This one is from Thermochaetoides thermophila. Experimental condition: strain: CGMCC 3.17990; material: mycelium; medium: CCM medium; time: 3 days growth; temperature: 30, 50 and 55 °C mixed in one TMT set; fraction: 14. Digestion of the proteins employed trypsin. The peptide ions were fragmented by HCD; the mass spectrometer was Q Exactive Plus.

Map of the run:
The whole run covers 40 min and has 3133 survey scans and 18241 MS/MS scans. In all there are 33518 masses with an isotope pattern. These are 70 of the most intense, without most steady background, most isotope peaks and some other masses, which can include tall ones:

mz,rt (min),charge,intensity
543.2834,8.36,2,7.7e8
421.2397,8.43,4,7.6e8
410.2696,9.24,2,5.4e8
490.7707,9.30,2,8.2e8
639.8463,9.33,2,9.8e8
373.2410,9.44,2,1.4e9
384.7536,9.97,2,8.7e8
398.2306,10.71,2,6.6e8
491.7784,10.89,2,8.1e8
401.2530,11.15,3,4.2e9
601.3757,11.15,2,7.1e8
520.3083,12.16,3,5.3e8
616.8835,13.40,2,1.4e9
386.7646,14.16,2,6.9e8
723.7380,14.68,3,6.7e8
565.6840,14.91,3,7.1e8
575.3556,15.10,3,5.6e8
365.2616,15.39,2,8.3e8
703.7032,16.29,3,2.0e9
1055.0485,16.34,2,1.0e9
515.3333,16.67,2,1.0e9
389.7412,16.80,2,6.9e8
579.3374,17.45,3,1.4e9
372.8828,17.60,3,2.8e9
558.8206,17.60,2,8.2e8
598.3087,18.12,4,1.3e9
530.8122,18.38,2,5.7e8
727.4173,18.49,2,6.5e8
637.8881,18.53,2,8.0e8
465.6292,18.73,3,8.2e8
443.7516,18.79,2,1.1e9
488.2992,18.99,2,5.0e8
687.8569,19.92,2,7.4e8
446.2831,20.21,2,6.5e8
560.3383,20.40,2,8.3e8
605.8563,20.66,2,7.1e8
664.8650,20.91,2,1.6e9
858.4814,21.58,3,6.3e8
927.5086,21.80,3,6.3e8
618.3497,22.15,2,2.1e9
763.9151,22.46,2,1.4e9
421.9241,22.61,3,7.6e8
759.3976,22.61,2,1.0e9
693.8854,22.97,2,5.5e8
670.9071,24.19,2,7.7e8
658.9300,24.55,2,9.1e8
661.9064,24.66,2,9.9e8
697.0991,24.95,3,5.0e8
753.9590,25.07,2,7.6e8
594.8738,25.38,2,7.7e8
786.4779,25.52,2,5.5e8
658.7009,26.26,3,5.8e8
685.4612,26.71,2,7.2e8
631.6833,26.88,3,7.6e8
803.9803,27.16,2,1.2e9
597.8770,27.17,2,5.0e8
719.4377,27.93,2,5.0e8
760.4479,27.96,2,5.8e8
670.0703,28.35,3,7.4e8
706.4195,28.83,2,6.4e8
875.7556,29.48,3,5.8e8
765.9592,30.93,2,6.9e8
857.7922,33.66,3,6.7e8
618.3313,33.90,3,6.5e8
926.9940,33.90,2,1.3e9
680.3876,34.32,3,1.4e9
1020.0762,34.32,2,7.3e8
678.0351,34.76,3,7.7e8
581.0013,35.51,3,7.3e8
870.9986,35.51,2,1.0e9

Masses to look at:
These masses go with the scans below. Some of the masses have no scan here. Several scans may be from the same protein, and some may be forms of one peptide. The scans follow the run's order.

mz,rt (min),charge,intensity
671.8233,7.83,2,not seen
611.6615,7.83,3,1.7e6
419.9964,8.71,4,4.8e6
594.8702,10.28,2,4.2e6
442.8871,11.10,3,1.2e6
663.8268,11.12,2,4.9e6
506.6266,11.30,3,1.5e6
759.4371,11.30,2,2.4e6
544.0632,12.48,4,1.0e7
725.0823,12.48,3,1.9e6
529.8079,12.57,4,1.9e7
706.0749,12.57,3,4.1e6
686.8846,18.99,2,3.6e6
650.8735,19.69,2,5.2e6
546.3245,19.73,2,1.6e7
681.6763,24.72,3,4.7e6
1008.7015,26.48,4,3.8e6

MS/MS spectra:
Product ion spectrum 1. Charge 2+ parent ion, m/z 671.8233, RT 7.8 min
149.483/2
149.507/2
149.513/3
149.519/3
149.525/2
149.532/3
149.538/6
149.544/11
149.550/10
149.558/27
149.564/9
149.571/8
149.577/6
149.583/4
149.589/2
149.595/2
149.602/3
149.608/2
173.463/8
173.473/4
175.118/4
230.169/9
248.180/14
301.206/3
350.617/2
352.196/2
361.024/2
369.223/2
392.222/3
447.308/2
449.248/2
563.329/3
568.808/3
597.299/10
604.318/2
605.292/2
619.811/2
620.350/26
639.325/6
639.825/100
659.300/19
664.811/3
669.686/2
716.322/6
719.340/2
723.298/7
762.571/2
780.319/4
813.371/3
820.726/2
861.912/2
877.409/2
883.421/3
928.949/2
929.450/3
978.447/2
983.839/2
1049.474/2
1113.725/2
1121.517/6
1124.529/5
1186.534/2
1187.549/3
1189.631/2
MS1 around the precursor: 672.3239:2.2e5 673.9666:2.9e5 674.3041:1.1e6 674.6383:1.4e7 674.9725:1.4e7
Best candidate: [TMT6plex]-AC[Carbamidomethyl]M[Oxidation]DGPPPPR
Estimated probability: 90%
Protein: Small ribosomal subunit protein mS37 (CTHT_0019770, G0S359, Chaetomium thermophilum)
Assigned peaks:
149.483/2 [n/a]
149.507/2 [n/a]
149.513/3 [n/a]
149.519/3 [n/a]
149.525/2 [n/a]
149.532/3 [n/a]
149.538/6 [n/a]
149.544/11 [n/a]
149.550/10 [n/a]
149.558/27 [n/a]
149.564/9 [n/a]
149.571/8 [n/a]
149.577/6 [n/a]
149.583/4 [n/a]
149.589/2 [n/a]
149.595/2 [n/a]
149.602/3 [n/a]
149.608/2 [n/a]
173.463/8 [n/a]
173.473/4 [n/a]
175.118/4 [y1]
230.169/9 [tag ion]
248.180/14 [n/a]
301.206/3 [b1]
350.617/2 [n/a]
352.196/2 [y3-NH3]
361.024/2 [n/a]
369.223/2 [y3]
392.222/3 [n/a]
447.308/2 [n/a]
449.248/2 [y4-NH3]
563.329/3 [y5]
568.808/3 [n/a]
597.299/10 [n/a]
604.318/2 [n/a]
605.292/2 [n/a]
619.811/2 [n/a]
620.350/26 [y6]
639.325/6 [n/a]
639.825/100 [precursor-CH4SO 2+]
659.300/19 [b4-CH4SO]
664.811/3 [n/a]
669.686/2 [n/a]
716.322/6 [b5-CH4SO]
719.340/2 [n/a]
723.298/7 [b4]
762.571/2 [n/a]
780.319/4 [b5]
813.371/3 [b6-CH4SO]
820.726/2 [n/a]
861.912/2 [n/a]
877.409/2 [n/a]
883.421/3 [n/a]
928.949/2 [n/a]
929.450/3 [n/a]
978.447/2 [y9-CH4SO]
983.839/2 [n/a]
1049.474/2 [n/a]
1113.725/2 [n/a]
1121.517/6 [n/a]
1124.529/5 [n/a]
1186.534/2 [n/a]
1187.549/3 [n/a]
1189.631/2 [n/a]

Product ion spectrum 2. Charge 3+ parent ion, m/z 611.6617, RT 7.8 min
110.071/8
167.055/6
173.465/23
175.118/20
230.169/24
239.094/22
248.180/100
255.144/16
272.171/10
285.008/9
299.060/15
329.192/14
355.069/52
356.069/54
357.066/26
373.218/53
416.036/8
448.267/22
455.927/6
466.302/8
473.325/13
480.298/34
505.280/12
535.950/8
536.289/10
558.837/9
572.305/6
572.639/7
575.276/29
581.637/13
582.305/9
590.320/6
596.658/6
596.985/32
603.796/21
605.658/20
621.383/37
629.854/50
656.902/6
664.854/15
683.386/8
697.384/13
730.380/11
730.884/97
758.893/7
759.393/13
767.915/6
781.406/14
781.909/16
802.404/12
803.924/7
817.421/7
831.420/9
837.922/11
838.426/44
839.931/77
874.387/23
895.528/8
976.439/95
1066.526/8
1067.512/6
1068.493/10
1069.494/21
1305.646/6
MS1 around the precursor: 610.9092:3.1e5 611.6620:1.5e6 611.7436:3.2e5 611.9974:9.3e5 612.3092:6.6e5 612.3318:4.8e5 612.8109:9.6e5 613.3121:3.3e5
Best candidate: [TMT6plex]-SSTPK[TMT6plex]PSDSDTPR
Estimated probability: 99%
Protein: glycogenin glucosyltransferase (CTHT_0028360, G0S7J4, Chaetomium thermophilum)
Assigned peaks:
110.071/8 [n/a]
167.055/6 [n/a]
173.465/23 [n/a]
175.118/20 [y1]
230.169/24 [tag ion]
239.094/22 [n/a]
248.180/100 [n/a]
255.144/16 [y2-NH3]
272.171/10 [y2]
285.008/9 [n/a]
299.060/15 [n/a]
329.192/14 [n/a]
355.069/52 [n/a]
356.069/54 [n/a]
357.066/26 [n/a]
373.218/53 [y3]
416.036/8 [n/a]
448.267/22 [n/a]
455.927/6 [n/a]
466.302/8 [n/a]
473.325/13 [n/a]
480.298/34 [b5 2+]
505.280/12 [b3]
535.950/8 [n/a]
536.289/10 [n/a]
558.837/9 [n/a]
572.305/6 [n/a]
572.639/7 [n/a]
575.276/29 [y5]
581.637/13 [n/a]
582.305/9 [n/a]
590.320/6 [n/a]
596.658/6 [n/a]
596.985/32 [n/a]
603.796/21 [n/a]
605.658/20 [precursor-H2O 3+]
621.383/37 [n/a]
629.854/50 [b8 2+]
656.902/6 [n/a]
664.854/15 [y10 2+]
683.386/8 [n/a]
697.384/13 [n/a]
730.380/11 [n/a]
730.884/97 [b10 2+]
758.893/7 [y12 2+]
759.393/13 [n/a]
767.915/6 [n/a]
781.406/14 [b11 2+]
781.909/16 [b11 2+ 13C]
802.404/12 [n/a]
803.924/7 [n/a]
817.421/7 [n/a]
831.420/9 [n/a]
837.922/11 [n/a]
838.426/44 [n/a]
839.931/77 [n/a]
874.387/23 [y8]
895.528/8 [n/a]
976.439/95 [n/a]
1066.526/8 [n/a]
1067.512/6 [n/a]
1068.493/10 [n/a]
1069.494/21 [n/a]
1305.646/6 [n/a]

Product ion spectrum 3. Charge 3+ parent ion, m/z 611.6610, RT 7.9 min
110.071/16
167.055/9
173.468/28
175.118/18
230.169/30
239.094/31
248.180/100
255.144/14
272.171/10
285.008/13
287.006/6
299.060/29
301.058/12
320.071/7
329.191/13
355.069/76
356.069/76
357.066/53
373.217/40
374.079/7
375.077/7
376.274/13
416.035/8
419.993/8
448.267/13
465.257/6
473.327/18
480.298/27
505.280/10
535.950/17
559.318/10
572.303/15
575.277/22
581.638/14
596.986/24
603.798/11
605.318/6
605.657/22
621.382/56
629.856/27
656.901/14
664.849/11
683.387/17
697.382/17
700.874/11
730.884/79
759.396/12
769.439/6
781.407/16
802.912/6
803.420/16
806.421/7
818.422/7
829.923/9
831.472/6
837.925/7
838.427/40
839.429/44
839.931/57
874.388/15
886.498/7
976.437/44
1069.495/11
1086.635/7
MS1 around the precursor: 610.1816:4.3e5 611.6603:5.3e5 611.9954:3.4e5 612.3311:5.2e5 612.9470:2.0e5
The same precursor as scan 2 and at about the same time. Recurring here: scan 2's b10 2+, b11 2+, y1, y2, y3, y5, y8 and y10 2+.
Best candidate: [TMT6plex]-SSTPK[TMT6plex]PSDSDTPR
Estimated probability: 99%
Protein: glycogenin glucosyltransferase (CTHT_0028360, G0S7J4, Chaetomium thermophilum)
Assigned peaks:
110.071/16 [n/a]
167.055/9 [n/a]
173.468/28 [n/a]
175.118/18 [y1]
230.169/30 [tag ion]
239.094/31 [n/a]
248.180/100 [n/a]
255.144/14 [y2-NH3]
272.171/10 [y2]
285.008/13 [n/a]
287.006/6 [n/a]
299.060/29 [n/a]
301.058/12 [n/a]
320.071/7 [n/a]
329.191/13 [n/a]
355.069/76 [n/a]
356.069/76 [n/a]
357.066/53 [n/a]
373.217/40 [y3]
374.079/7 [n/a]
375.077/7 [n/a]
376.274/13 [n/a]
416.035/8 [n/a]
419.993/8 [n/a]
448.267/13 [n/a]
465.257/6 [n/a]
473.327/18 [n/a]
480.298/27 [b5 2+]
505.280/10 [b3]
535.950/17 [n/a]
559.318/10 [n/a]
572.303/15 [n/a]
575.277/22 [y5]
581.638/14 [n/a]
596.986/24 [n/a]
603.798/11 [n/a]
605.318/6 [n/a]
605.657/22 [precursor-H2O 3+]
621.382/56 [n/a]
629.856/27 [b8 2+]
656.901/14 [n/a]
664.849/11 [y10 2+]
683.387/17 [n/a]
697.382/17 [n/a]
700.874/11 [n/a]
730.884/79 [b10 2+]
759.396/12 [n/a]
769.439/6 [n/a]
781.407/16 [b11 2+]
802.912/6 [n/a]
803.420/16 [n/a]
806.421/7 [n/a]
818.422/7 [n/a]
829.923/9 [n/a]
831.472/6 [n/a]
837.925/7 [n/a]
838.427/40 [n/a]
839.429/44 [n/a]
839.931/57 [n/a]
874.388/15 [y8]
886.498/7 [n/a]
976.437/44 [n/a]
1069.495/11 [n/a]
1086.635/7 [n/a]

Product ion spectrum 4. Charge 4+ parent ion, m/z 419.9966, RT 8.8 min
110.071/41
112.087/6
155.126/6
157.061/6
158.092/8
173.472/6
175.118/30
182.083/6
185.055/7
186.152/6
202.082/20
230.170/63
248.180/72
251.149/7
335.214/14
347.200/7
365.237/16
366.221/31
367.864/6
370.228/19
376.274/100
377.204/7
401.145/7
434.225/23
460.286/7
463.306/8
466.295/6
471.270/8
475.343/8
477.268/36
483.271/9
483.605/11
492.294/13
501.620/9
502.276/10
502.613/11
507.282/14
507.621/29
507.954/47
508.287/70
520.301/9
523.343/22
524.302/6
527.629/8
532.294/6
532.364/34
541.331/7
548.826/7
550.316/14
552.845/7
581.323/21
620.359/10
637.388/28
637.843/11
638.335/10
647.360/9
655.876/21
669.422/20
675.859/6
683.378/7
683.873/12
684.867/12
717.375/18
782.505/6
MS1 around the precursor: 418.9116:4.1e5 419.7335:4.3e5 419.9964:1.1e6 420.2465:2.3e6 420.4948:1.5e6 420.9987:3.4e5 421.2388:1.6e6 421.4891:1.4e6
Best candidate: unassigned

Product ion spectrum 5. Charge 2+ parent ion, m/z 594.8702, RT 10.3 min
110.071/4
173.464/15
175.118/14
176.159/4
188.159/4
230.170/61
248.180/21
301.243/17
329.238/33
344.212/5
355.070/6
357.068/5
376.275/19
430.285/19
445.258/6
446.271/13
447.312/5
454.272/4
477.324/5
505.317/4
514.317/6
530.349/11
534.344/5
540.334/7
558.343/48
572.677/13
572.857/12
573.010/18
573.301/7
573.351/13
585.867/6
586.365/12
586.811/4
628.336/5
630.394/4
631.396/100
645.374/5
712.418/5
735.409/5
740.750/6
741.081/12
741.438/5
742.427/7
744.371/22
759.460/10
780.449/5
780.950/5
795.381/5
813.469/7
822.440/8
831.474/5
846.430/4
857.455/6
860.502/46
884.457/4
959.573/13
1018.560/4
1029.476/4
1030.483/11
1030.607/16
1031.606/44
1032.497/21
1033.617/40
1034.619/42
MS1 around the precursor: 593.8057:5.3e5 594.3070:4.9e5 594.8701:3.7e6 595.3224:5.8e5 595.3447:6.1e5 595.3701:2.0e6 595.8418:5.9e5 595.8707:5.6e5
Best candidate: [TMT6plex]-VTQPGTK[TMT6plex]
Estimated probability: 99%
Protein: Small ribosomal subunit protein mS37 (CTHT_0019770, G0S359, Chaetomium thermophilum)
Assigned peaks:
110.071/4 [n/a]
173.464/15 [n/a]
175.118/14 [n/a]
176.159/4 [n/a]
188.159/4 [n/a]
230.170/61 [tag ion]
248.180/21 [n/a]
301.243/17 [a1]
329.238/33 [b1]
344.212/5 [n/a]
355.070/6 [n/a]
357.068/5 [n/a]
376.275/19 [y1]
430.285/19 [b2]
445.258/6 [n/a]
446.271/13 [n/a]
447.312/5 [n/a]
454.272/4 [n/a]
477.324/5 [y2]
505.317/4 [n/a]
514.317/6 [n/a]
530.349/11 [a3]
534.344/5 [y3]
540.334/7 [b3-H2O]
558.343/48 [b3]
572.677/13 [n/a]
572.857/12 [n/a]
573.010/18 [n/a]
573.301/7 [n/a]
573.351/13 [n/a]
585.867/6 [precursor-H2O 2+]
586.365/12 [n/a]
586.811/4 [n/a]
628.336/5 [n/a]
630.394/4 [n/a]
631.396/100 [y4]
645.374/5 [n/a]
712.418/5 [b5]
735.409/5 [n/a]
740.750/6 [n/a]
741.081/12 [n/a]
741.438/5 [y5-H2O]
742.427/7 [y5-NH3]
744.371/22 [n/a]
759.460/10 [y5]
780.449/5 [n/a]
780.950/5 [n/a]
795.381/5 [n/a]
813.469/7 [b6]
822.440/8 [n/a]
831.474/5 [n/a]
846.430/4 [n/a]
857.455/6 [n/a]
860.502/46 [y6]
884.457/4 [n/a]
959.573/13 [n/a]
1018.560/4 [n/a]
1029.476/4 [n/a]
1030.483/11 [n/a]
1030.607/16 [n/a]
1031.606/44 [n/a]
1032.497/21 [n/a]
1033.617/40 [n/a]
1034.619/42 [n/a]
Apparently also in the isolation window: [TMT6plex]-NTPSDITGR (2+), giving y1 (175.118) | b2 (445.258) | y4 (446.271) | b5 (744.371) | y8 (846.430) | b6 (857.455)

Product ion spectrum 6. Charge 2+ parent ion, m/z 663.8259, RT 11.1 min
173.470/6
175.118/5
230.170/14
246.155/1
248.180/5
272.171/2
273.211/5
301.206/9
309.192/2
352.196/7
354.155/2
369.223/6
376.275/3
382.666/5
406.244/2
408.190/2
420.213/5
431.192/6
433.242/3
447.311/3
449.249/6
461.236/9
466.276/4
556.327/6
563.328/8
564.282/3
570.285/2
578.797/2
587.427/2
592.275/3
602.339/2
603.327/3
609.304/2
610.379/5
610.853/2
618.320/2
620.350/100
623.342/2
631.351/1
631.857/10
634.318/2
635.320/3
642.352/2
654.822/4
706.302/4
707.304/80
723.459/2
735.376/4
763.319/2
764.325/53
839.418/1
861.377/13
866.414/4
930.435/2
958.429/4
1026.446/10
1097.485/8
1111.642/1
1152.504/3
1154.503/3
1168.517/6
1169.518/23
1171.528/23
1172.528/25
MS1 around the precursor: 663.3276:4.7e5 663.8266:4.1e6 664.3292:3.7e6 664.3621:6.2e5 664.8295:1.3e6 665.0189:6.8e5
Relative to scan 1, this peptide measures about 15.99 Da lighter. Recurring here: scan 1's b1, y1, y3, y5 and y6. Shifted by that mass: that scan's b4 to 707.304, b5 to 764.325.
Best candidate: [TMT6plex]-AC[Carbamidomethyl]MDGPPPPR
Estimated probability: 99%
Protein: Small ribosomal subunit protein mS37 (CTHT_0019770, G0S359, Chaetomium thermophilum)
Assigned peaks:
173.470/6 [n/a]
175.118/5 [y1]
230.170/14 [tag ion]
246.155/1 [n/a]
248.180/5 [n/a]
272.171/2 [y2]
273.211/5 [a1]
301.206/9 [b1]
309.192/2 [n/a]
352.196/7 [y3-NH3]
354.155/2 [n/a]
369.223/6 [y3]
376.275/3 [n/a]
382.666/5 [n/a]
406.244/2 [n/a]
408.190/2 [n/a]
420.213/5 [n/a]
431.192/6 [n/a]
433.242/3 [a2]
447.311/3 [n/a]
449.249/6 [y4-NH3]
461.236/9 [b2]
466.276/4 [y4]
556.327/6 [n/a]
563.328/8 [y5]
564.282/3 [a3]
570.285/2 [n/a]
578.797/2 [n/a]
587.427/2 [n/a]
592.275/3 [b3]
602.339/2 [n/a]
603.327/3 [y6-NH3]
609.304/2 [n/a]
610.379/5 [n/a]
610.853/2 [n/a]
618.320/2 [n/a]
620.350/100 [y6]
623.342/2 [n/a]
631.351/1 [n/a]
631.857/10 [n/a]
634.318/2 [n/a]
635.320/3 [n/a]
642.352/2 [n/a]
654.822/4 [precursor-H2O 2+]
706.302/4 [n/a]
707.304/80 [b4]
723.459/2 [n/a]
735.376/4 [y7]
763.319/2 [n/a]
764.325/53 [b5]
839.418/1 [n/a]
861.377/13 [b6]
866.414/4 [y8]
930.435/2 [a7]
958.429/4 [b7]
1026.446/10 [y9]
1097.485/8 [n/a]
1111.642/1 [n/a]
1152.504/3 [n/a]
1154.503/3 [n/a]
1168.517/6 [n/a]
1169.518/23 [n/a]
1171.528/23 [n/a]
1172.528/25 [n/a]

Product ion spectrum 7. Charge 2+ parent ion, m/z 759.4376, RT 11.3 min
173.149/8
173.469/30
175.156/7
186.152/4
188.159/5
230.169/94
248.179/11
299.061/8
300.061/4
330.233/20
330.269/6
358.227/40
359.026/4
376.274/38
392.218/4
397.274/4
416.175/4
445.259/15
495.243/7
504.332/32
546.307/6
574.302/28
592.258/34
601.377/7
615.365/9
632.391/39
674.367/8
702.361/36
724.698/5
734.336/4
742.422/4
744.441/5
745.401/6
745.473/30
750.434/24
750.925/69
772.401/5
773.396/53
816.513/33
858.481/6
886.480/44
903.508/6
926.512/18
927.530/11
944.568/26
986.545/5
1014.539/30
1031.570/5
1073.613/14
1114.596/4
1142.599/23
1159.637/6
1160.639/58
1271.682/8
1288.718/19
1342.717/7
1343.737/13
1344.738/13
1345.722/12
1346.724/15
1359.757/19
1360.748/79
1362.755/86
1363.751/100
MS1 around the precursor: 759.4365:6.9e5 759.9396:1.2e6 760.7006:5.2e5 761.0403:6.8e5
Best candidate: [TMT6plex]-QSEQALQQK[TMT6plex]
Estimated probability: 99%
Protein: Protein MLP1 homolog (MLP1, G0SA56, Chaetomium thermophilum)
Assigned peaks:
173.149/8 [n/a]
173.469/30 [n/a]
175.156/7 [n/a]
186.152/4 [n/a]
188.159/5 [n/a]
230.169/94 [tag ion]
248.179/11 [n/a]
299.061/8 [n/a]
300.061/4 [n/a]
330.233/20 [a1]
330.269/6 [n/a]
358.227/40 [b1]
359.026/4 [n/a]
376.274/38 [y1]
392.218/4 [n/a]
397.274/4 [n/a]
416.175/4 [internal SEQA]
445.259/15 [b2]
495.243/7 [n/a]
504.332/32 [y2]
546.307/6 [a3]
574.302/28 [b3]
592.258/34 [n/a]
601.377/7 [n/a]
615.365/9 [y3-NH3]
632.391/39 [y3]
674.367/8 [a4]
702.361/36 [b4]
724.698/5 [n/a]
734.336/4 [n/a]
742.422/4 [n/a]
744.441/5 [n/a]
745.401/6 [a5]
745.473/30 [y4]
750.434/24 [precursor-H2O 2+]
750.925/69 [precursor-NH3 2+]
772.401/5 [n/a]
773.396/53 [b5]
816.513/33 [y5]
858.481/6 [a6]
886.480/44 [b6]
903.508/6 [n/a]
926.512/18 [n/a]
927.530/11 [n/a]
944.568/26 [y6]
986.545/5 [a7]
1014.539/30 [b7]
1031.570/5 [n/a]
1073.613/14 [y7]
1114.596/4 [a8]
1142.599/23 [b8]
1159.637/6 [n/a]
1160.639/58 [y8]
1271.682/8 [n/a]
1288.718/19 [n/a]
1342.717/7 [n/a]
1343.737/13 [n/a]
1344.738/13 [n/a]
1345.722/12 [n/a]
1346.724/15 [n/a]
1359.757/19 [n/a]
1360.748/79 [n/a]
1362.755/86 [n/a]
1363.751/100 [n/a]

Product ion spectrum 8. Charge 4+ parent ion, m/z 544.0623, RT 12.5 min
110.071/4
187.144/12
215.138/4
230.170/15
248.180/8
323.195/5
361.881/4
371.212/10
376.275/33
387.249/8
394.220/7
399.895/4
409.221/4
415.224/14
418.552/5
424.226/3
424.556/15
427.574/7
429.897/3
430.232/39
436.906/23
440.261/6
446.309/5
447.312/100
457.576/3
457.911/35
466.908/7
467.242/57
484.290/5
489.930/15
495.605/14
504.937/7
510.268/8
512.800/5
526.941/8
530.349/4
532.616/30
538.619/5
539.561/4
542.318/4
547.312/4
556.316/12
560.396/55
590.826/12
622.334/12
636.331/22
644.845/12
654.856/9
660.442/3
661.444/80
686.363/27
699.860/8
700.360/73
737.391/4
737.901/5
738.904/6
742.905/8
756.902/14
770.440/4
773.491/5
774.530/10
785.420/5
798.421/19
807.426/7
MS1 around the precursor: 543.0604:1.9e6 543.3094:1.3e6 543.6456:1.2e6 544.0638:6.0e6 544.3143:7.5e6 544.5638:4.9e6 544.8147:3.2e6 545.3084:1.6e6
Best candidate: [TMT6plex]-AK[TMT6plex]DH[Carbamidomethyl]GSC[Carbamidomethyl]QITIAK[TMT6plex]
Estimated probability: 90%
Protein: 40S ribosomal protein S21-like protein (CTHT_0074200, G0SI21, Chaetomium thermophilum)
Assigned peaks:
110.071/4 [immonium H]
187.144/12 [internal IT-CO]
215.138/4 [internal IT]
230.170/15 [tag ion]
248.180/8 [n/a]
323.195/5 [b4 3+]
361.881/4 [n/a]
371.212/10 [b6 3+]
376.275/33 [y1]
387.249/8 [b3 2+]
394.220/7 [n/a]
399.895/4 [n/a]
409.221/4 [n/a]
415.224/14 [n/a]
418.552/5 [n/a]
424.226/3 [n/a]
424.556/15 [b7 3+]
427.574/7 [n/a]
429.897/3 [n/a]
430.232/39 [n/a]
436.906/23 [n/a]
440.261/6 [n/a]
446.309/5 [n/a]
447.312/100 [y2]
457.576/3 [n/a]
457.911/35 [n/a]
466.908/7 [n/a]
467.242/57 [b8 3+]
484.290/5 [b4 2+]
489.930/15 [n/a]
495.605/14 [n/a]
504.937/7 [b9 3+]
510.268/8 [n/a]
512.800/5 [b5 2+]
526.941/8 [n/a]
530.349/4 [n/a]
532.616/30 [n/a]
538.619/5 [b10 3+]
539.561/4 [precursor-H2O 4+]
542.318/4 [n/a]
547.312/4 [b6-H2O 2+]
556.316/12 [b6 2+]
560.396/55 [y3]
590.826/12 [n/a]
622.334/12 [n/a]
636.331/22 [b7 2+]
644.845/12 [n/a]
654.856/9 [n/a]
660.442/3 [n/a]
661.444/80 [y4]
686.363/27 [n/a]
699.860/8 [n/a]
700.360/73 [b8 2+]
737.391/4 [n/a]
737.901/5 [n/a]
738.904/6 [n/a]
742.905/8 [n/a]
756.902/14 [b9 2+]
770.440/4 [n/a]
773.491/5 [b3]
774.530/10 [y5]
785.420/5 [n/a]
798.421/19 [b10-H2O 2+]
807.426/7 [b10 2+]

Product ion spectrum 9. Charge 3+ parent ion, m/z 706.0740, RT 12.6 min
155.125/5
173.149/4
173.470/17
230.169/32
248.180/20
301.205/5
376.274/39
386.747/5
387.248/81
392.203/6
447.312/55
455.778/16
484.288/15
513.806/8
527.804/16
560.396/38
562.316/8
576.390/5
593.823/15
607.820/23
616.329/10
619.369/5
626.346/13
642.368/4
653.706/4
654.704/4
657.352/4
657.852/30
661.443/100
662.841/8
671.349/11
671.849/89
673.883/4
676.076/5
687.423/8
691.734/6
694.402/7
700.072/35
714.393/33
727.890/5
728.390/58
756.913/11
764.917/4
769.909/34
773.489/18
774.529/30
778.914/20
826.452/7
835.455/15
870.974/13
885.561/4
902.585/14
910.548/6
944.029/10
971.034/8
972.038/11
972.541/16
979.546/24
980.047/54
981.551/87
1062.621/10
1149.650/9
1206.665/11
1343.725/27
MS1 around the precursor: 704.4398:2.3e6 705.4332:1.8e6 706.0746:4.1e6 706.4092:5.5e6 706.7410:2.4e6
Relative to scan 8, this peptide measures about 57.02 Da lighter. Recurring here: that scan's b3, b3 2+, y1, y2, y3, y4 and y5. Shifted by that mass, divided by the ion's charge: that scan's b4 2+ to 455.778, b5 2+ to 484.288, b6 2+ to 527.804, b7 2+ to 607.820, b8 2+ to 671.849.
Best candidate: [TMT6plex]-AK[TMT6plex]DHGSC[Carbamidomethyl]QITIAK[TMT6plex]
Estimated probability: 99%
Protein: 40S ribosomal protein S21-like protein (CTHT_0074200, G0SI21, Chaetomium thermophilum)
Assigned peaks:
155.125/5 [n/a]
173.149/4 [n/a]
173.470/17 [n/a]
230.169/32 [tag ion]
248.180/20 [n/a]
301.205/5 [b1]
376.274/39 [y1]
386.747/5 [n/a]
387.248/81 [b3 2+]
392.203/6 [n/a]
447.312/55 [y2]
455.778/16 [b4 2+]
484.288/15 [b5 2+]
513.806/8 [n/a]
527.804/16 [b6 2+]
560.396/38 [y3]
562.316/8 [n/a]
576.390/5 [n/a]
593.823/15 [n/a]
607.820/23 [b7 2+]
616.329/10 [n/a]
619.369/5 [n/a]
626.346/13 [n/a]
642.368/4 [n/a]
653.706/4 [n/a]
654.704/4 [n/a]
657.352/4 [n/a]
657.852/30 [n/a]
661.443/100 [y4]
662.841/8 [b8-H2O 2+]
671.349/11 [n/a]
671.849/89 [b8 2+]
673.883/4 [n/a]
676.076/5 [n/a]
687.423/8 [n/a]
691.734/6 [n/a]
694.402/7 [n/a]
700.072/35 [precursor-H2O 3+]
714.393/33 [n/a]
727.890/5 [n/a]
728.390/58 [b9 2+]
756.913/11 [n/a]
764.917/4 [n/a]
769.909/34 [b10-H2O 2+]
773.489/18 [b3]
774.529/30 [y5]
778.914/20 [b10 2+]
826.452/7 [b11-H2O 2+]
835.455/15 [b11 2+]
870.974/13 [b12 2+]
885.561/4 [y6-NH3]
902.585/14 [y6]
910.548/6 [b4]
944.029/10 [n/a]
971.034/8 [n/a]
972.038/11 [n/a]
972.541/16 [n/a]
979.546/24 [n/a]
980.047/54 [n/a]
981.551/87 [n/a]
1062.621/10 [y7]
1149.650/9 [y8]
1206.665/11 [y9]
1343.725/27 [y10]

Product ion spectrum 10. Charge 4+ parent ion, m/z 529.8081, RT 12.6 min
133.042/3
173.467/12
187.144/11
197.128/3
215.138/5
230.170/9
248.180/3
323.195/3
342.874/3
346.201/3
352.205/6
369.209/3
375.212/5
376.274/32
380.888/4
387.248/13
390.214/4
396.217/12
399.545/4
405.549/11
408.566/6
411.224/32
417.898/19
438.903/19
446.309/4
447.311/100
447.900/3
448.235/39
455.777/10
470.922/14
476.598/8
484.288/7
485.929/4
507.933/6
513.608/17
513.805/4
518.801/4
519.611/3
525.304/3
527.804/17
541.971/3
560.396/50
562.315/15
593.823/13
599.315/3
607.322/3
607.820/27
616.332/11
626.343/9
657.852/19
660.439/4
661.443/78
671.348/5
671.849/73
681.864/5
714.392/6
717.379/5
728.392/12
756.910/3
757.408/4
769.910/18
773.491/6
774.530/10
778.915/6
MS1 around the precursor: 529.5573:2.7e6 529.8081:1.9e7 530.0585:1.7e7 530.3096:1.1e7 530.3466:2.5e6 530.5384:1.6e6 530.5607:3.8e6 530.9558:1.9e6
The same neutral mass as scan 9, in a different charge state and at about the same time. The peaks in common include that scan's b8 2+, b9 2+, b10 2+, y1, y2, y3, y4 and y5.
Best candidate: [TMT6plex]-AK[TMT6plex]DHGSC[Carbamidomethyl]QITIAK[TMT6plex]
Estimated probability: 99%
Protein: 40S ribosomal protein S21-like protein (CTHT_0074200, G0SI21, Chaetomium thermophilum)
Assigned peaks:
133.042/3 [immonium C(cam)]
173.467/12 [n/a]
187.144/11 [internal IT-CO]
197.128/3 [internal IT-H2O]
215.138/5 [internal IT]
230.170/9 [tag ion]
248.180/3 [n/a]
323.195/3 [b5 3+]
342.874/3 [n/a]
346.201/3 [n/a]
352.205/6 [b6 3+]
369.209/3 [n/a]
375.212/5 [n/a]
376.274/32 [y1]
380.888/4 [n/a]
387.248/13 [b3 2+]
390.214/4 [n/a]
396.217/12 [n/a]
399.545/4 [n/a]
405.549/11 [b7 3+]
408.566/6 [n/a]
411.224/32 [n/a]
417.898/19 [n/a]
438.903/19 [n/a]
446.309/4 [n/a]
447.311/100 [y2]
447.900/3 [n/a]
448.235/39 [b8 3+]
455.777/10 [b4 2+]
470.922/14 [n/a]
476.598/8 [n/a]
484.288/7 [b5 2+]
485.929/4 [b9 3+]
507.933/6 [n/a]
513.608/17 [n/a]
513.805/4 [n/a]
518.801/4 [b6-H2O 2+]
519.611/3 [b10 3+]
525.304/3 [precursor-H2O 4+]
527.804/17 [b6 2+]
541.971/3 [n/a]
560.396/50 [y3]
562.315/15 [n/a]
593.823/13 [n/a]
599.315/3 [n/a]
607.322/3 [n/a]
607.820/27 [b7 2+]
616.332/11 [n/a]
626.343/9 [n/a]
657.852/19 [n/a]
660.439/4 [n/a]
661.443/78 [y4]
671.348/5 [n/a]
671.849/73 [b8 2+]
681.864/5 [n/a]
714.392/6 [n/a]
717.379/5 [n/a]
728.392/12 [b9 2+]
756.910/3 [n/a]
757.408/4 [n/a]
769.910/18 [b10-H2O 2+]
773.491/6 [b3]
774.530/10 [y5]
778.915/6 [b10 2+]

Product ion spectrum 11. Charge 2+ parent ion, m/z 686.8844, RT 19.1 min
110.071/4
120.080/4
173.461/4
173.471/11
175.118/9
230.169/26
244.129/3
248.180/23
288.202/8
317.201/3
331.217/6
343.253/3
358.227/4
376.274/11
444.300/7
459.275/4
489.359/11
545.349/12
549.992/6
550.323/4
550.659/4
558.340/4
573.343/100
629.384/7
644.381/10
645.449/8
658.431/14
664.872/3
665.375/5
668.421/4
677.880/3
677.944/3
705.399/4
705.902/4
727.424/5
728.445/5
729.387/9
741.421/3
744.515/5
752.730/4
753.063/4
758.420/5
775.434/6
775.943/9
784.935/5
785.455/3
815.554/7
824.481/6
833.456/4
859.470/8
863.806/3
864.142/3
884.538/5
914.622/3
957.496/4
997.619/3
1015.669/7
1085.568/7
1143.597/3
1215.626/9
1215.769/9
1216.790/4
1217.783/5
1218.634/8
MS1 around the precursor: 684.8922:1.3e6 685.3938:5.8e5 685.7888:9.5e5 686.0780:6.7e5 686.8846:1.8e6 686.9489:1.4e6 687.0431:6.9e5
Best candidate: [TMT6plex]-SVLDNTPELR
Estimated probability: 90%
Protein: DUF1941 family protein (CTHT_0070050, G0SHH6, Chaetomium thermophilum)
Assigned peaks:
110.071/4 [n/a]
120.080/4 [n/a]
173.461/4 [n/a]
173.471/11 [n/a]
175.118/9 [y1]
230.169/26 [tag ion]
244.129/3 [n/a]
248.180/23 [n/a]
288.202/8 [y2]
317.201/3 [b1]
331.217/6 [n/a]
343.253/3 [n/a]
358.227/4 [n/a]
376.274/11 [n/a]
444.300/7 [n/a]
459.275/4 [n/a]
489.359/11 [n/a]
545.349/12 [n/a]
549.992/6 [n/a]
550.323/4 [n/a]
550.659/4 [n/a]
558.340/4 [n/a]
573.343/100 [n/a]
629.384/7 [n/a]
644.381/10 [b4]
645.449/8 [n/a]
658.431/14 [n/a]
664.872/3 [n/a]
665.375/5 [n/a]
668.421/4 [n/a]
677.880/3 [precursor-H2O 2+]
677.944/3 [n/a]
705.399/4 [n/a]
705.902/4 [n/a]
727.424/5 [n/a]
728.445/5 [n/a]
729.387/9 [y6]
741.421/3 [n/a]
744.515/5 [n/a]
752.730/4 [n/a]
753.063/4 [n/a]
758.420/5 [b5]
775.434/6 [n/a]
775.943/9 [n/a]
784.935/5 [n/a]
785.455/3 [n/a]
815.554/7 [n/a]
824.481/6 [n/a]
833.456/4 [n/a]
859.470/8 [b6]
863.806/3 [n/a]
864.142/3 [n/a]
884.538/5 [n/a]
914.622/3 [n/a]
957.496/4 [y8]
997.619/3 [n/a]
1015.669/7 [n/a]
1085.568/7 [b8]
1143.597/3 [n/a]
1215.626/9 [n/a]
1215.769/9 [n/a]
1216.790/4 [n/a]
1217.783/5 [n/a]
1218.634/8 [n/a]

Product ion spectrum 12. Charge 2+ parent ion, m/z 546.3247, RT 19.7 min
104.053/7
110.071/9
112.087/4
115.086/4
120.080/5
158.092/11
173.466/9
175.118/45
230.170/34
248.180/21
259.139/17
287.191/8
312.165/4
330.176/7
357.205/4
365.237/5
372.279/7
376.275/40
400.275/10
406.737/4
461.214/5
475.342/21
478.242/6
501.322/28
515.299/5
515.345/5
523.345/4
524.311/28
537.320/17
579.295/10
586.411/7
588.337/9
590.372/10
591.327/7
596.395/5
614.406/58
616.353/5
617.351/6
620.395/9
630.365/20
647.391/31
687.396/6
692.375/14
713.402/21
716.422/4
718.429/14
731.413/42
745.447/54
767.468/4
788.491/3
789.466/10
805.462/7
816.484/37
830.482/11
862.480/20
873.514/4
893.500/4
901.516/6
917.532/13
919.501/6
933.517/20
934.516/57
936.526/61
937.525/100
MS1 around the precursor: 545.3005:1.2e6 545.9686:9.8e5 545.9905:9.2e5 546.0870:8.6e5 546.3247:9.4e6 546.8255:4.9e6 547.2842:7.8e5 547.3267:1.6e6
Best candidate: [TMT6plex]-GLTIMATR
Estimated probability: 99%
Protein: Endodeoxyribonuclease-like protein (CTHT_0030030, G0S8I7, Chaetomium thermophilum)
Assigned peaks:
104.053/7 [immonium M]
110.071/9 [n/a]
112.087/4 [immonium R-NH3]
115.086/4 [n/a]
120.080/5 [n/a]
158.092/11 [y1-NH3]
173.466/9 [n/a]
175.118/45 [y1]
230.170/34 [tag ion]
248.180/21 [n/a]
259.139/17 [y2-NH3]
287.191/8 [b1]
312.165/4 [n/a]
330.176/7 [y3-NH3]
357.205/4 [n/a]
365.237/5 [n/a]
372.279/7 [a2]
376.275/40 [n/a]
400.275/10 [b2]
406.737/4 [n/a]
461.214/5 [y4-NH3]
475.342/21 [n/a]
478.242/6 [y4]
501.322/28 [b3]
515.299/5 [n/a]
515.345/5 [n/a]
523.345/4 [n/a]
524.311/28 [n/a]
537.320/17 [precursor-H2O 2+]
579.295/10 [n/a]
586.411/7 [a4]
588.337/9 [n/a]
590.372/10 [n/a]
591.327/7 [y5]
596.395/5 [b4-H2O]
614.406/58 [b4]
616.353/5 [n/a]
617.351/6 [n/a]
620.395/9 [n/a]
630.365/20 [n/a]
647.391/31 [n/a]
687.396/6 [n/a]
692.375/14 [y6]
713.402/21 [n/a]
716.422/4 [n/a]
718.429/14 [n/a]
731.413/42 [n/a]
745.447/54 [b5]
767.468/4 [n/a]
788.491/3 [a6]
789.466/10 [n/a]
805.462/7 [y7]
816.484/37 [b6]
830.482/11 [n/a]
862.480/20 [n/a]
873.514/4 [n/a]
893.500/4 [n/a]
901.516/6 [n/a]
917.532/13 [b7]
919.501/6 [n/a]
933.517/20 [n/a]
934.516/57 [n/a]
936.526/61 [n/a]
937.525/100 [n/a]

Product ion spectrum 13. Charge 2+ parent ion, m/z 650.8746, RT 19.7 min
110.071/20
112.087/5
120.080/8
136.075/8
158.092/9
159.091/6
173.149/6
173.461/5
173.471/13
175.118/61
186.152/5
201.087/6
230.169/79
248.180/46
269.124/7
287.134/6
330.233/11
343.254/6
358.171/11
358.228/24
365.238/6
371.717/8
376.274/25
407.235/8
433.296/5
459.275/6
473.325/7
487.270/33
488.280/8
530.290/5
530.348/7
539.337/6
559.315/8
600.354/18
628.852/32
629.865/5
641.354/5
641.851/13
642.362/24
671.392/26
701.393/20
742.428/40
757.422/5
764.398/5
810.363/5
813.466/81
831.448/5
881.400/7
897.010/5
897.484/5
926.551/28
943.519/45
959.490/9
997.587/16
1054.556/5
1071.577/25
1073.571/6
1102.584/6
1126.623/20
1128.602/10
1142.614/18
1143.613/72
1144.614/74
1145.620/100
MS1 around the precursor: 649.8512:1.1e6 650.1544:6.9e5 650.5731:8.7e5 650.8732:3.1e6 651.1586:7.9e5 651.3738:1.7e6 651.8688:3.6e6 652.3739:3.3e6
Best candidate: [TMT6plex]-QELAAAIAER
Estimated probability: 99%
Protein: Protein MLP1 homolog (MLP1, G0SA56, Chaetomium thermophilum)
Assigned peaks:
110.071/20 [n/a]
112.087/5 [immonium R-NH3]
120.080/8 [n/a]
136.075/8 [n/a]
158.092/9 [y1-NH3]
159.091/6 [n/a]
173.149/6 [n/a]
173.461/5 [n/a]
173.471/13 [n/a]
175.118/61 [y1]
186.152/5 [n/a]
201.087/6 [internal AE]
230.169/79 [tag ion]
248.180/46 [n/a]
269.124/7 [n/a]
287.134/6 [y2-NH3]
330.233/11 [a1]
343.254/6 [n/a]
358.171/11 [y3-NH3]
358.228/24 [b1]
365.238/6 [n/a]
371.717/8 [n/a]
376.274/25 [n/a]
407.235/8 [n/a]
433.296/5 [n/a]
459.275/6 [a2]
473.325/7 [n/a]
487.270/33 [b2]
488.280/8 [y4]
530.290/5 [n/a]
530.348/7 [n/a]
539.337/6 [n/a]
559.315/8 [y5]
600.354/18 [b3]
628.852/32 [n/a]
629.865/5 [n/a]
641.354/5 [n/a]
641.851/13 [n/a]
642.362/24 [precursor-NH3 2+]
671.392/26 [b4]
701.393/20 [y7]
742.428/40 [b5]
757.422/5 [n/a]
764.398/5 [n/a]
810.363/5 [n/a]
813.466/81 [b6]
831.448/5 [n/a]
881.400/7 [n/a]
897.010/5 [n/a]
897.484/5 [n/a]
926.551/28 [b7]
943.519/45 [y9]
959.490/9 [n/a]
997.587/16 [b8]
1054.556/5 [n/a]
1071.577/25 [n/a]
1073.571/6 [n/a]
1102.584/6 [n/a]
1126.623/20 [b9]
1128.602/10 [n/a]
1142.614/18 [n/a]
1143.613/72 [n/a]
1144.614/74 [n/a]
1145.620/100 [n/a]

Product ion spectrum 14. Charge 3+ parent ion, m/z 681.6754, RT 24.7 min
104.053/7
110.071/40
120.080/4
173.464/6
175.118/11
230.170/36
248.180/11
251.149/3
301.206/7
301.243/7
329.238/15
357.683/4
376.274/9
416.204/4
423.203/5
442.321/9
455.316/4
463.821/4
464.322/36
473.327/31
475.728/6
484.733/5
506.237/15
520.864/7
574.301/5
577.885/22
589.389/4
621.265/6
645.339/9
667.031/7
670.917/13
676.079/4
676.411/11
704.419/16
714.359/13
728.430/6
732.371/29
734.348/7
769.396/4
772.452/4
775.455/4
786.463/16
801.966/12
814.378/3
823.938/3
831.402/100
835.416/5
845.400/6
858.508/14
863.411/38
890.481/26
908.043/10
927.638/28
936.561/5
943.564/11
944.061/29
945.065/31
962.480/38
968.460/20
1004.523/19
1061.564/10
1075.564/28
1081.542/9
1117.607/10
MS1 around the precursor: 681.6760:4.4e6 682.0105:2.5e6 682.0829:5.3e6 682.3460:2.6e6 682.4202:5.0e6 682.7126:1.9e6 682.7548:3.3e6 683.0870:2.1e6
Best candidate: [TMT6plex]-DGTAASMVLHPLDMAER
Estimated probability: 99%
Protein: J domain-containing protein (CTHT_0070140, G0SHI5, Chaetomium thermophilum)
Assigned peaks:
104.053/7 [immonium M]
110.071/40 [immonium H]
120.080/4 [n/a]
173.464/6 [n/a]
175.118/11 [y1]
230.170/36 [tag ion]
248.180/11 [n/a]
251.149/3 [internal LH]
301.206/7 [n/a]
301.243/7 [n/a]
329.238/15 [n/a]
357.683/4 [n/a]
376.274/9 [n/a]
416.204/4 [y7 2+]
423.203/5 [n/a]
442.321/9 [n/a]
455.316/4 [n/a]
463.821/4 [n/a]
464.322/36 [n/a]
473.327/31 [n/a]
475.728/6 [y8-H2O 2+]
484.733/5 [y8 2+]
506.237/15 [y4]
520.864/7 [n/a]
574.301/5 [b4]
577.885/22 [n/a]
589.389/4 [n/a]
621.265/6 [y5]
645.339/9 [b5]
667.031/7 [n/a]
670.917/13 [n/a]
676.079/4 [n/a]
676.411/11 [n/a]
704.419/16 [n/a]
714.359/13 [b6-H2O]
728.430/6 [n/a]
732.371/29 [b6]
734.348/7 [y6]
769.396/4 [b13 2+]
772.452/4 [n/a]
775.455/4 [n/a]
786.463/16 [n/a]
801.966/12 [n/a]
814.378/3 [y7-NH3]
823.938/3 [n/a]
831.402/100 [y7]
835.416/5 [a7]
845.400/6 [b7-H2O]
858.508/14 [n/a]
863.411/38 [b7]
890.481/26 [n/a]
908.043/10 [n/a]
927.638/28 [n/a]
936.561/5 [n/a]
943.564/11 [n/a]
944.061/29 [n/a]
945.065/31 [n/a]
962.480/38 [b8]
968.460/20 [y8]
1004.523/19 [n/a]
1061.564/10 [n/a]
1075.564/28 [b9]
1081.542/9 [y9]
1117.607/10 [n/a]

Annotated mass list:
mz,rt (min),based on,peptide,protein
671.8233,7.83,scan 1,[TMT6plex]-AC[Carbamidomethyl]M[Oxidation]DGPPPPR,Small ribosomal subunit protein mS37 (G0S359)
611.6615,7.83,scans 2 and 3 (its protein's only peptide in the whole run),[TMT6plex]-SSTPK[TMT6plex]PSDSDTPR,glycogenin glucosyltransferase (G0S7J4) (rests on one peptide)
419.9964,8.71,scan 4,unknown,-
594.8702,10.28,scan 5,[TMT6plex]-VTQPGTK[TMT6plex],Small ribosomal subunit protein mS37 (G0S359)
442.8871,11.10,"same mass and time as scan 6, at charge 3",[TMT6plex]-AC[Carbamidomethyl]MDGPPPPR,Small ribosomal subunit protein mS37 (G0S359)
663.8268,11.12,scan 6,[TMT6plex]-AC[Carbamidomethyl]MDGPPPPR,Small ribosomal subunit protein mS37 (G0S359)
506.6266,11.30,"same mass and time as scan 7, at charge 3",[TMT6plex]-QSEQALQQK[TMT6plex],MLP1
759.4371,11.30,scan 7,[TMT6plex]-QSEQALQQK[TMT6plex],MLP1
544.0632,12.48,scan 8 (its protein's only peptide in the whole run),[TMT6plex]-AK[TMT6plex]DH[Carbamidomethyl]GSC[Carbamidomethyl]QITIAK[TMT6plex],40S ribosomal protein S21-like protein (G0SI21) (rests on one peptide)
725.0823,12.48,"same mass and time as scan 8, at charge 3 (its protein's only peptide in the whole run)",[TMT6plex]-AK[TMT6plex]DH[Carbamidomethyl]GSC[Carbamidomethyl]QITIAK[TMT6plex],40S ribosomal protein S21-like protein (G0SI21) (rests on one peptide)
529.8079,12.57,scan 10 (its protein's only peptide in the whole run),[TMT6plex]-AK[TMT6plex]DHGSC[Carbamidomethyl]QITIAK[TMT6plex],40S ribosomal protein S21-like protein (G0SI21) (rests on one peptide)
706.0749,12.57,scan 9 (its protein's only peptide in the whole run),[TMT6plex]-AK[TMT6plex]DHGSC[Carbamidomethyl]QITIAK[TMT6plex],40S ribosomal protein S21-like protein (G0SI21) (rests on one peptide)
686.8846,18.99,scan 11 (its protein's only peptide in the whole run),[TMT6plex]-SVLDNTPELR,DUF1941 family protein (G0SHH6) (rests on one peptide)
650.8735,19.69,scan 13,[TMT6plex]-QELAAAIAER,MLP1
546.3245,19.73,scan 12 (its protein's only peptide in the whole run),[TMT6plex]-GLTIMATR,Endodeoxyribonuclease-like protein (G0S8I7) (rests on one peptide)
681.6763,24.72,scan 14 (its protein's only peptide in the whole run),[TMT6plex]-DGTAASMVLHPLDMAER,J domain-containing protein (G0SHI5) (rests on one peptide)
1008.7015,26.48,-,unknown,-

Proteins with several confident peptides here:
- Scans 1, 5 and 6: 2 peptides of Small ribosomal subunit protein mS37 (CTHT_0019770, G0S359, Chaetomium thermophilum). These scans cover residues 58-67 and 84-90 of its 92 residues.
- Scans 7 and 13: 2 peptides of Protein MLP1 homolog (MLP1, G0SA56, Chaetomium thermophilum). These scans cover residues 1402-1410 and 1550-1559 of its 2085 residues.